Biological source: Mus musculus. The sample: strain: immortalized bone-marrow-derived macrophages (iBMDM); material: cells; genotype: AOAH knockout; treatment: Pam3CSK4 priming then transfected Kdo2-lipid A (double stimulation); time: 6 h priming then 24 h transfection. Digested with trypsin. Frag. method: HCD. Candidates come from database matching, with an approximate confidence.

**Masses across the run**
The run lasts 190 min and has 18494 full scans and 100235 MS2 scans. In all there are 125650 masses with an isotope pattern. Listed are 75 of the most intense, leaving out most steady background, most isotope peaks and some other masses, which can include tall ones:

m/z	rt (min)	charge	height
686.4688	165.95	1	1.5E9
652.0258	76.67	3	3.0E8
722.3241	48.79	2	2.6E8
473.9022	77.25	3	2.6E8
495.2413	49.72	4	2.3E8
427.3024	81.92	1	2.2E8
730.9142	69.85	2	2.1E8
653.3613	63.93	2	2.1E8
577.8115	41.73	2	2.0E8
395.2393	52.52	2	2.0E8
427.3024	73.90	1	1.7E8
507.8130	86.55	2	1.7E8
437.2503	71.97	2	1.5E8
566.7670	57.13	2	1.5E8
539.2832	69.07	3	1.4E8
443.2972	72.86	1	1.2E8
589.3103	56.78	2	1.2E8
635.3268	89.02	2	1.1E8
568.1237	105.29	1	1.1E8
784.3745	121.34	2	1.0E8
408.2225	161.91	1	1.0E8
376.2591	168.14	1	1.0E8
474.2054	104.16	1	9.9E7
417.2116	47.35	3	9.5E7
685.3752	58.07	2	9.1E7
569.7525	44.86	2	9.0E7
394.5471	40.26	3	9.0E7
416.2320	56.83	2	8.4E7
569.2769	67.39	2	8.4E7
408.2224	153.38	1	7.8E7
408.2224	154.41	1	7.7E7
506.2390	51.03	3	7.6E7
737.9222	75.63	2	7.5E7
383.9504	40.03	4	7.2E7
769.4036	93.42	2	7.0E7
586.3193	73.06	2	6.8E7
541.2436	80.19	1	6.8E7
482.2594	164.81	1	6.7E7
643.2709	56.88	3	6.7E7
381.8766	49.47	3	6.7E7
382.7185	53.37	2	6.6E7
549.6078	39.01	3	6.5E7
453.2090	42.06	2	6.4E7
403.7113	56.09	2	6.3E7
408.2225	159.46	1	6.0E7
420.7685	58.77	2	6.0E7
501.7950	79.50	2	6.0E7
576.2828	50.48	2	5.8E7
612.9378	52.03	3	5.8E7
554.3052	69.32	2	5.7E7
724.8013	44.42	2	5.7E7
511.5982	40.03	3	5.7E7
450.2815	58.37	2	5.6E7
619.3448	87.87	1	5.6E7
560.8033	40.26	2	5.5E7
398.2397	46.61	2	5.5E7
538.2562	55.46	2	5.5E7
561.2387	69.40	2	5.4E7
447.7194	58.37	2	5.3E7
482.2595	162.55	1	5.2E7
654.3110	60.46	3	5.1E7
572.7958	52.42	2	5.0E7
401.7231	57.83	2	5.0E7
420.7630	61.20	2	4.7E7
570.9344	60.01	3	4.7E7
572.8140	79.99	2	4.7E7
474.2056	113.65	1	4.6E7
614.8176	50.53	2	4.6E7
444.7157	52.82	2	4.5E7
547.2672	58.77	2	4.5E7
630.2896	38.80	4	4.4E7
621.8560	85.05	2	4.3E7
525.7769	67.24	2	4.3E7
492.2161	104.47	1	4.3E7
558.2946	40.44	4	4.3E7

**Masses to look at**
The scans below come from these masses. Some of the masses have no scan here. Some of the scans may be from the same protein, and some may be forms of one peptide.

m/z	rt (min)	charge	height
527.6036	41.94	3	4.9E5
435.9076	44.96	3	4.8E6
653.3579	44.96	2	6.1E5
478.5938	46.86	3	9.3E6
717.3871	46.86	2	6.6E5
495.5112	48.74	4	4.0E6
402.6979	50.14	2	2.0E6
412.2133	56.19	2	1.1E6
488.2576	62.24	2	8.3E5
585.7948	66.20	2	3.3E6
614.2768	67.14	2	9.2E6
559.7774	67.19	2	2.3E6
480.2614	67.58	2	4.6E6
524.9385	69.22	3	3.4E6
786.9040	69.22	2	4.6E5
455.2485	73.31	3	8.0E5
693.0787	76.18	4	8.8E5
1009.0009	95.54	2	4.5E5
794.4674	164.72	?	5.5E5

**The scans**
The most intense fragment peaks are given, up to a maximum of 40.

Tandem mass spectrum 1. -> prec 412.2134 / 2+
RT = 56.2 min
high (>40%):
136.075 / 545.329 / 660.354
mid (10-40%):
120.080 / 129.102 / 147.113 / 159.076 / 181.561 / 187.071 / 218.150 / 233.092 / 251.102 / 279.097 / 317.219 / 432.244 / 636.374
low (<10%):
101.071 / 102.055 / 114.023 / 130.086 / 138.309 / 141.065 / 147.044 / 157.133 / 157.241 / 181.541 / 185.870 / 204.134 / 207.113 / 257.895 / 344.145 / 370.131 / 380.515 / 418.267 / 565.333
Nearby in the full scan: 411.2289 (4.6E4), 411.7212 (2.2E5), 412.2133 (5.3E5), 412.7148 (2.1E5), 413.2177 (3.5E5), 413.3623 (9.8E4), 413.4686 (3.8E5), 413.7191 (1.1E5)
Identified fragments:
129.102	y1-H2O
130.086	y1-NH3
136.075	Y immonium
147.113	y1
218.150	y2
251.102	a2
279.097	b2
317.219	y3
344.145	int(DID)
432.244	y4
545.329	y5
660.354	y6
Likeliest peptide: YDIDVAK (99%)
From: Large ribosomal subunit protein uL23 (Rpl23a, P62751)

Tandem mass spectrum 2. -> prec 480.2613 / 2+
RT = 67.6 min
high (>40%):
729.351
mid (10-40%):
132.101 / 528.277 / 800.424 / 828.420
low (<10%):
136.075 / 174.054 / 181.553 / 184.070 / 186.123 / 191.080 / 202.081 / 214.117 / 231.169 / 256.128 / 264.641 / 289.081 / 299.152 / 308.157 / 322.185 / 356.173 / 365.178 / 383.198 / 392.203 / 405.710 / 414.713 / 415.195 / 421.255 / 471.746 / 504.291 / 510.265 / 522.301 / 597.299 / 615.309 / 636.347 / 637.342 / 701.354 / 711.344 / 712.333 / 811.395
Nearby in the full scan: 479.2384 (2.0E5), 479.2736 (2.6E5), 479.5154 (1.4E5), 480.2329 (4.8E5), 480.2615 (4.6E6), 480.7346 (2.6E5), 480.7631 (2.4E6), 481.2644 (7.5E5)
Identified fragments:
132.101	y1
184.070	int(SN-H2O)
186.123	int(NV-CO)
202.081	int(SN)
214.117	int(NV)
231.169	y2
256.128	b4-NH3++
264.641	b4++
299.152	b5-H2O++
308.157	b5++
356.173	b6-H2O++
365.178	b6++
405.710	b7-H2O++
414.713	b7++
415.195	b3
471.746	prec-NH3++
510.265	b4-H2O
528.277	b4
597.299	b5-H2O
615.309	b5
701.354	a6
711.344	b6-H2O
729.351	b6
800.424	a7
811.395	b7-NH3
828.420	b7
Likeliest peptide: REELSNVL (98%)
From: Large ribosomal subunit protein eL36 (Rpl36, P47964)

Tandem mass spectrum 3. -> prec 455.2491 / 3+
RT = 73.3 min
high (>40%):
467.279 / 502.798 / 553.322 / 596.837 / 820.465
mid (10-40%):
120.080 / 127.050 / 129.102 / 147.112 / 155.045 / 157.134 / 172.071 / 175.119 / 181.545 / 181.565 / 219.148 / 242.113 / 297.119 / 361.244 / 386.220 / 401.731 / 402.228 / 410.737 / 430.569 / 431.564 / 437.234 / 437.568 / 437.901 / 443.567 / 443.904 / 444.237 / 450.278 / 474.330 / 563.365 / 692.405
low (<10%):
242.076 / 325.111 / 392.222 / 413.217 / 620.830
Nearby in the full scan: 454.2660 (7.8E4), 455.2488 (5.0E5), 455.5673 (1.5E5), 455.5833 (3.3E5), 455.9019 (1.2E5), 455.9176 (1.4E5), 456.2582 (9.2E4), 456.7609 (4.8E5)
Identified fragments:
120.080	F immonium
155.045	b2-NH3
172.071	b2
175.119	y1
242.076	b3-NH3
401.731	y6-H2O++
402.228	y6-NH3++
410.737	y6++
450.278	y3
467.279	y7++
502.798	y8++
553.322	y9++
563.365	y4
596.837	y10++
692.405	y5
820.465	y6
Likeliest peptide: GNSTAIQELFKR (99%)
From: Tubulin beta-5 chain (Tubb5, P99024) (or a close relative)

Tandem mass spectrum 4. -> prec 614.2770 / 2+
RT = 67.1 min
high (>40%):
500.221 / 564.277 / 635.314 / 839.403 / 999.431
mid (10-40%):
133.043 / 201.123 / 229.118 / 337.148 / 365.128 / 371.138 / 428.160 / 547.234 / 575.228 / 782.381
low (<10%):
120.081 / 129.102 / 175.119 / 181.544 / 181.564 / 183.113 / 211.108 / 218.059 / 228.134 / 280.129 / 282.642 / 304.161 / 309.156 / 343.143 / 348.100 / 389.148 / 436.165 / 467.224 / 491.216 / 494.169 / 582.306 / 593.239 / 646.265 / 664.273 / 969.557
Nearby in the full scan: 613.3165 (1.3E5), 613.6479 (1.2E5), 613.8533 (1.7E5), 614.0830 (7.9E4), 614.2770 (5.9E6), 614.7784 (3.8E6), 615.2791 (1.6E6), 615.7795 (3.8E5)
Identified fragments:
120.081	F immonium
133.043	C(cam) immonium
175.119	y1
201.123	a2
211.108	b2-H2O
218.059	int(C(+57.02)G)
229.118	b2
304.161	y2
309.156	y5-H2O++
365.128	int(C(+57.02)GF)
371.138	b3-H2O
389.148	b3
428.160	b4-H2O
436.165	int(C(+57.02)GFA)
467.224	y3
491.216	y8-H2O++
500.221	y8++
564.277	y4
575.228	b5-H2O
593.239	b5
635.314	y5
646.265	b6-H2O
664.273	b6
782.381	y6
839.403	y7
999.431	y8
Likeliest peptide: EVC(+57.02)GFAPYER (99%)
From: Large ribosomal subunit protein eL36 (Rpl36, P47964)

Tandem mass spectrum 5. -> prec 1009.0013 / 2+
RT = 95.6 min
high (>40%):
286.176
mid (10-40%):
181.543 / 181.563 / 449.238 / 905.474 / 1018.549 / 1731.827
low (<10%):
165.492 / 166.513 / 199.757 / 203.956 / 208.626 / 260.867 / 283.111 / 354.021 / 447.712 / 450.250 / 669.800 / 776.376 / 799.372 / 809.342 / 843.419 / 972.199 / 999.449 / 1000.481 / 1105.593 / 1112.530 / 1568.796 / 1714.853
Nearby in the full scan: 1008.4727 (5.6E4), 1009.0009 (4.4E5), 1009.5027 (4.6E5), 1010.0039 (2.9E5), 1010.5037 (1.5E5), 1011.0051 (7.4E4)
Identified fragments:
286.176	y3
449.238	y4
776.376	b15-NH3++
905.474	b8
999.449	y10
1000.481	prec-NH3++
1018.549	b9
1105.593	b10
1112.530	y11
1731.827	b16
Likeliest peptide: KDLYANTVLSGGTTM(+15.99)YPGI (45%) or KDLYANTVLSGGTTM(+15.99)YPGL (45%)
From: Actin, cytoplasmic 1 (Actb, P60710) (or a close relative)

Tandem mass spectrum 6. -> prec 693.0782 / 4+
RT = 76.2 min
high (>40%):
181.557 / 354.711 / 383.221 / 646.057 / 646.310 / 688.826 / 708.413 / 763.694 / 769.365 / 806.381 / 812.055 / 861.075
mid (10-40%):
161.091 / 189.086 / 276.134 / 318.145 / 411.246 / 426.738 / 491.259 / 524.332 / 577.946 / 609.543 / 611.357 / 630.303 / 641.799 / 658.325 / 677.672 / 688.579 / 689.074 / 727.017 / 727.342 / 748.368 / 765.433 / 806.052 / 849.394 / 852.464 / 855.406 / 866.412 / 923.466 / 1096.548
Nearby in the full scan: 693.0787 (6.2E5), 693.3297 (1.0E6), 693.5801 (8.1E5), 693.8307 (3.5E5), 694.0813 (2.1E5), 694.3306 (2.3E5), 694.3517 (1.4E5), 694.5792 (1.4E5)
Identified fragments:
161.091	a2
189.086	b2
276.134	int(FQ)
318.145	b3-H2O
354.711	y6++
383.221	y7++
411.246	y3
426.738	y8++
491.259	y9++
524.332	y4
577.946	y15+++
611.357	y5
630.303	y11++
646.057	y21++++
646.310	y21++++ isotope
677.672	y17+++
688.579	prec-H2O++++
688.826	prec-NH3++++
689.074	prec-NH3++++ isotope
708.413	y6
765.433	y7
769.365	y19+++
812.055	y20+++
852.464	y8
861.075	y21+++
866.412	y15++
1096.548	y10
Likeliest peptide: STFQQM(+15.99)WISKQEYDESGPSIVHR (80%) or STFQQMW(+15.99)ISKQEYDESGPSIVHR (20%)
From: Actin, cytoplasmic 1 (Actb, P60710) (or a close relative)

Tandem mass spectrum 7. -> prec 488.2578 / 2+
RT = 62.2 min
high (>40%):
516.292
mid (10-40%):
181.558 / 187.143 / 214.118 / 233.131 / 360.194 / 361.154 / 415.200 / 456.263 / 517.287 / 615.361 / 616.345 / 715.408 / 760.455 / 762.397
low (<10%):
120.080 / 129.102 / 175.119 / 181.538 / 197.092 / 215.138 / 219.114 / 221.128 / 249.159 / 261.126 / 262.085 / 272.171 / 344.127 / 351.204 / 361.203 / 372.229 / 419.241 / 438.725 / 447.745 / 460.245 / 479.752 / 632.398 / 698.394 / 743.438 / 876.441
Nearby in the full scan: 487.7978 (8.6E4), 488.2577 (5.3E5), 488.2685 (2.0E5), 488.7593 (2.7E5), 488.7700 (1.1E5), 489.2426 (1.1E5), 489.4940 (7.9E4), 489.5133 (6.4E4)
Identified fragments:
120.080	F immonium
175.119	y1
197.092	b2-NH3
214.118	b2
262.085	int(NM(+15.99))
272.171	y2
344.127	b3-NH3
361.154	b3
419.241	y3
438.725	y7++
516.292	y4
615.361	y5
698.394	y6-CH4SO
762.397	y6
876.441	y7
Likeliest peptide: VNM(+15.99)VPFPR (99%)
From: Tubulin beta-5 chain (Tubb5, P99024) (or a close relative)

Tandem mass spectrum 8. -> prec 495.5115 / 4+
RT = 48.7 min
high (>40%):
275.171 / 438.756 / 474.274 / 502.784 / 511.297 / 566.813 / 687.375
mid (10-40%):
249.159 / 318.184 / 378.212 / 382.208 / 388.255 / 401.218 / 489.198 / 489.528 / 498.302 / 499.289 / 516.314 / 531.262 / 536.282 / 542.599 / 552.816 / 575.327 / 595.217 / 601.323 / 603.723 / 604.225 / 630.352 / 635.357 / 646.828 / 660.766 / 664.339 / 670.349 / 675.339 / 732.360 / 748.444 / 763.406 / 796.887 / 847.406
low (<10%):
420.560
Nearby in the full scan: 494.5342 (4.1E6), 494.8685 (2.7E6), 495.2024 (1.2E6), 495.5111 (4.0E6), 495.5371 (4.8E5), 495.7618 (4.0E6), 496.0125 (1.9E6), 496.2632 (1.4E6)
Identified fragments:
275.171	y3
318.184	b5++
378.212	b10+++
382.208	b3-NH3
388.255	y4
438.756	b7++
474.274	b8++
498.302	b4
499.289	y5-NH3
502.784	b9++
516.314	y5
531.262	b14+++
566.813	b10++
630.352	y6
635.357	b5
646.828	b11++
670.349	y7-NH3
675.339	b12++
687.375	y7
732.360	b13++
748.444	b6
847.406	y8
Likeliest peptide: REIVHIQAGQC(+57.02)GNQIGAK (50%) or REIVHLQAGQC(+57.02)GNQIGAK (50%)
From: Tubulin beta-5 chain (Tubb5, P99024) (or a close relative)

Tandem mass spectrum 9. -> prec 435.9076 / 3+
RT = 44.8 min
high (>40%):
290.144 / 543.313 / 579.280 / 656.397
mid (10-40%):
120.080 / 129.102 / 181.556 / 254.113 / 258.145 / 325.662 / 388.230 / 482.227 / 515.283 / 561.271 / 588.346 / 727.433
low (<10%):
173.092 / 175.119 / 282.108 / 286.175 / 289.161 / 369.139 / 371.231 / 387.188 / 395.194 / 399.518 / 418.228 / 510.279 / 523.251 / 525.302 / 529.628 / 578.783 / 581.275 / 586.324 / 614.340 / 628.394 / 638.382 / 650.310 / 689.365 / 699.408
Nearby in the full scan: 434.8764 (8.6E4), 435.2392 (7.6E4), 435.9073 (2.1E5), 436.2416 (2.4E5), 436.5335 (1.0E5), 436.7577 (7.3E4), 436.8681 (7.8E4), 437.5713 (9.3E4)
Identified fragments:
129.102	y1-H2O
173.092	int(TA)
258.145	b2
286.175	int(ITA)
290.144	y5++
325.662	y6++
371.231	b3
395.194	y3
418.228	y4-CH4SO
482.227	y4
515.283	y5-CH4SO
525.302	b5-H2O
543.313	b5
561.271	y5-H2O
579.280	y5
638.382	b6-H2O
650.310	y6
656.397	b6
727.433	b7
Likeliest peptide: KEITALAPSTM(+15.99)K (99%)
From: Actin, cytoplasmic 1 (Actb, P60710) (or a close relative)

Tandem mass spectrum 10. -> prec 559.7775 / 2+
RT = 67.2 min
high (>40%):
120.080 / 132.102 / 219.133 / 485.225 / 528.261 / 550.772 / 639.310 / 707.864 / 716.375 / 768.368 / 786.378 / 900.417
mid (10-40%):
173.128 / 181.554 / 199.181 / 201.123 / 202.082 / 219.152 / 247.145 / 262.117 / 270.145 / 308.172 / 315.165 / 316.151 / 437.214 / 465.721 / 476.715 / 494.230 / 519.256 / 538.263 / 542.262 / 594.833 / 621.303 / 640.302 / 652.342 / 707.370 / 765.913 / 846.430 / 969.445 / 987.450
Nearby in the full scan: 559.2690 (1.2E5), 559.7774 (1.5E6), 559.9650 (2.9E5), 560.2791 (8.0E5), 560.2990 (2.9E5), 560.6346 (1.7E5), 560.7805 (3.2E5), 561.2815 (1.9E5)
Identified fragments:
120.080	F immonium
132.102	y1
201.123	y2-H2O
202.082	int(NS)
219.133	y2
262.117	int(FN)
308.172	b3
315.165	y3-H2O
316.151	y3-NH3
437.214	b4
465.721	y8-H2O++
485.225	b9-H2O++
494.230	b9++
538.263	b5
550.772	prec-H2O++
621.303	b6-H2O
639.310	b6
768.368	b7-H2O
786.378	b7
900.417	b8
969.445	b9-H2O
987.450	b9
Likeliest peptide: GIHETTFNSI (99%)
From: Actin, cytoplasmic 1 (Actb, P60710) (or a close relative)

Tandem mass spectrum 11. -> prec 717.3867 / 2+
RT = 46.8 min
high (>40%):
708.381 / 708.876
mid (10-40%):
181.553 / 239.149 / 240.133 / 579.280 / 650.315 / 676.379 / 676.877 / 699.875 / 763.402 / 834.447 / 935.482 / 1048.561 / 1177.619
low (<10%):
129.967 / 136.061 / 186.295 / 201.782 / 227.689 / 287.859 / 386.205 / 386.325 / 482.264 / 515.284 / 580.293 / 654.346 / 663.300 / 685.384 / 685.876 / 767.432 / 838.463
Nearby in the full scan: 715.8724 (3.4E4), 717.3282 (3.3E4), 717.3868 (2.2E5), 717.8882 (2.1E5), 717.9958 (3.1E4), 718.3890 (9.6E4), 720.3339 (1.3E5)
Compared with scan 9, this peptide measures about 128.06 Da heavier. Shared peaks include that scan's y5 and y6. Shifted by that mass: scan 9's b2 to 386.205 (b3 here).
Identified fragments:
239.149	b2-H2O
240.133	b2-NH3
386.205	b3
482.264	b4-NH3
515.284	y5-CH4SO
579.280	y5
650.315	y6
654.346	b6-NH3
685.384	prec-CH4SO++
708.381	prec-H2O++
708.876	prec-NH3++
763.402	y7
767.432	b7-NH3
834.447	y8
838.463	b8-NH3
935.482	y9
1048.561	y10
1177.619	y11
Likeliest peptide: QKEITALAPSTM(+15.99)K (95%) or QKEITALAP(+15.99)STMK (5%)
From: Actin, cytoplasmic 1 (Actb, P60710) (or a close relative)

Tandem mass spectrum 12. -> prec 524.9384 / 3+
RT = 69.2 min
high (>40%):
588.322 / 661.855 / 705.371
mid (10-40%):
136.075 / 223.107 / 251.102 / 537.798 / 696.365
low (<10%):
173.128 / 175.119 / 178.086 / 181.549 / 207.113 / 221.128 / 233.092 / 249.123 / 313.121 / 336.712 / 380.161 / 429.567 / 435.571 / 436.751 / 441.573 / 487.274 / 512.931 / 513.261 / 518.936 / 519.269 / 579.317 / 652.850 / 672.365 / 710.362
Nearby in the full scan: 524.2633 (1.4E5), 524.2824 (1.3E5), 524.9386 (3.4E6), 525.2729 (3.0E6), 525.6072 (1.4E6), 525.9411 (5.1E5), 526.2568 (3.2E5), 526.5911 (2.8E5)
Identified fragments:
136.075	Y immonium
175.119	y1
221.128	int(FT-CO)
223.107	a2
233.092	b2-H2O
249.123	int(FT)
251.102	b2
336.712	y5++
380.161	b3-H2O
436.751	y7++
441.573	y11+++
487.274	y8++
518.936	prec-H2O+++
519.269	prec-H2O+++ isotope
537.798	y9++
579.317	y10-H2O++
588.322	y10++
652.850	y11-H2O++
661.855	y11++
696.365	y12-H2O++
705.371	y12++
Likeliest peptide: YSFTTTAEREIVR (99%)
From: Actin, cytoplasmic 1 (Actb, P60710) (or a close relative)

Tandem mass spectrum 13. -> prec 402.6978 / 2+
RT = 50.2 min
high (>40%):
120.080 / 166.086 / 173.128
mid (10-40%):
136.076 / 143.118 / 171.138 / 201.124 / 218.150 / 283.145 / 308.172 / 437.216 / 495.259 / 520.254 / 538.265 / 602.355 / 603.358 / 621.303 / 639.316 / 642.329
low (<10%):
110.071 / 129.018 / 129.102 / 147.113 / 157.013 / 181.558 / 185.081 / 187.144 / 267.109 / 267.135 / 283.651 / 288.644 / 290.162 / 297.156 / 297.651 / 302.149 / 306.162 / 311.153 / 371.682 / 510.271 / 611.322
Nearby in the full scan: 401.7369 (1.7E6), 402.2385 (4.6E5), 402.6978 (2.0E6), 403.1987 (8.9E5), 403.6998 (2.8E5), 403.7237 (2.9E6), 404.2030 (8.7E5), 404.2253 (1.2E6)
Compared with scan 10, this peptide measures about 314.16 Da lighter. Shared peaks include that scan's b3, b4, b5 and b6.
Identified fragments:
110.071	H immonium
120.080	F immonium
143.118	a2
166.086	y1
267.109	int(HE)
267.135	y2
290.162	b3-H2O
308.172	b3
311.153	b6-H2O++
437.216	b4
510.271	a5
520.254	b5-H2O
538.265	b5
621.303	b6-H2O
639.316	b6
Likeliest peptide: GIHETTF (90%)
From: Actin, cytoplasmic 1 (Actb, P60710) (or a close relative)

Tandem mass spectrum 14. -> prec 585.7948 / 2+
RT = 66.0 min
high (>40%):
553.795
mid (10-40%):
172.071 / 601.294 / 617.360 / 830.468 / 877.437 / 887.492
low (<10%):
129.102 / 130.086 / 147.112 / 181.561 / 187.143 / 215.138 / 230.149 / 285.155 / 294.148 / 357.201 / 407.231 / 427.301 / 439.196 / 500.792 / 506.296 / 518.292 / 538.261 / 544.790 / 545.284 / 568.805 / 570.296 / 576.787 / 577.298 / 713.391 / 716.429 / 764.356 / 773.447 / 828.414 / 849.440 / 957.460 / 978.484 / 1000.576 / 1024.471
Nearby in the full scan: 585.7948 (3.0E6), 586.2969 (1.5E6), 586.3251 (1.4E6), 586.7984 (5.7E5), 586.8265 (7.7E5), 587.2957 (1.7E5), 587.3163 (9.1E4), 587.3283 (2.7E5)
Identified fragments:
129.102	y1-H2O
130.086	y1-NH3
147.112	y1
230.149	y2-CH4SO
294.148	y2
407.231	y3
506.296	y4-CH4SO
553.795	prec-CH4SO++
570.296	y4
576.787	prec-H2O++
601.294	b5
764.356	b6
849.440	a7
877.437	b7
1024.471	b8
Likeliest peptide: RDLTDYLM(+15.99)K (99%)
From: Actin, cytoplasmic 1 (Actb, P60710) (or a close relative)

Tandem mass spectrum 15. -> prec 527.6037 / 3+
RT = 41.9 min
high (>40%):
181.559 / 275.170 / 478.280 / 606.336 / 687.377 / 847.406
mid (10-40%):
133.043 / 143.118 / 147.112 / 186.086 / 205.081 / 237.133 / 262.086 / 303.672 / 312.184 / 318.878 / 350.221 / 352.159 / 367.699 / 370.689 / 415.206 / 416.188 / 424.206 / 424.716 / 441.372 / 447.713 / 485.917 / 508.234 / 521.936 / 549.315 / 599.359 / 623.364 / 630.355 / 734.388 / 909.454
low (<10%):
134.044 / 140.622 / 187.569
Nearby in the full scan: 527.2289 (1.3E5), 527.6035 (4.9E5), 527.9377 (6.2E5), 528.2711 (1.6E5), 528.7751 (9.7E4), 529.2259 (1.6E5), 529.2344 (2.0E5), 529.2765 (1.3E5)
Identified fragments:
133.043	C(cam) immonium
147.112	y1
186.086	int(GQ)
237.133	b2
275.170	y3
303.672	b6++
350.221	b3
367.699	b7++
424.206	y8++
447.713	b8++
478.280	b4
508.234	y10-NH3++
549.315	b5
606.336	b6
630.355	y6
687.377	y7
734.388	b7
847.406	y8
Likeliest peptide: VHIQAGQC(+57.02)GNQIGAK (50%) or VHLQAGQC(+57.02)GNQIGAK (50%)
From: Tubulin beta-5 chain (Tubb5, P99024) (or a close relative)

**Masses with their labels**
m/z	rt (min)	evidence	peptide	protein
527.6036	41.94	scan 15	VHIQAGQC(+57.02)GNQIGAK (I or L uncertain)	Tubb5 (or a close relative)
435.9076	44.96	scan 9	KEITALAPSTM(+15.99)K	Actb (or a close relative)
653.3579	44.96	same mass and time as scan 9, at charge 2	KEITALAPSTM(+15.99)K	Actb (or a close relative)
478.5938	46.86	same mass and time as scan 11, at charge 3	QKEITALAPSTM(+15.99)K (site uncertain)	Actb (or a close relative)
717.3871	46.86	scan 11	QKEITALAPSTM(+15.99)K (site uncertain)	Actb (or a close relative)
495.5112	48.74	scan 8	REIVHIQAGQC(+57.02)GNQIGAK (I or L uncertain)	Tubb5 (or a close relative)
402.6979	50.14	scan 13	GIHETTF	Actb (or a close relative)
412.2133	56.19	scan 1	YDIDVAK	Rpl23a
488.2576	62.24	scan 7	VNM(+15.99)VPFPR	Tubb5 (or a close relative)
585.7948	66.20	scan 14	RDLTDYLM(+15.99)K	Actb (or a close relative)
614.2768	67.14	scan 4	EVC(+57.02)GFAPYER	Rpl36
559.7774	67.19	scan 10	GIHETTFNSI	Actb (or a close relative)
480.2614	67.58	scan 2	REELSNVL	Rpl36
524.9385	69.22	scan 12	YSFTTTAEREIVR	Actb (or a close relative)
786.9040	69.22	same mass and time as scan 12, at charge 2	YSFTTTAEREIVR	Actb (or a close relative)
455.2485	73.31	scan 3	GNSTAIQELFKR	Tubb5 (or a close relative)
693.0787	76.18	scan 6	STFQQM(+15.99)WISKQEYDESGPSIVHR (site uncertain)	Actb (or a close relative)
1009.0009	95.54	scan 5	KDLYANTVLSGGTTM(+15.99)YPGI (I or L uncertain)	Actb (or a close relative)
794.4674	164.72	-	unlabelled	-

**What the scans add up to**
- Scans 2 and 4: 2 peptides of Large ribosomal subunit protein eL36 (Rpl36, P47964). These scans cover residues 46-55 and 87-94 of its 105 residues.
- Scans 3, 7, 8 and 15: 4 peptides of Tubulin beta-5 chain (Tubb5, P99024). These scans cover residues 2-19, 255-262 and 369-380 of its 444 residues. Each could also come from a close relative.
- Scans 5, 6, 9, 10, 11, 12, 13 and 14: 8 peptides of Actin, cytoplasmic 1 (Actb, P60710). These scans cover residues 183-191, 198-210, 273-282, 291-309, 314-326 and 350-372 of its 375 residues. Each could also come from a close relative.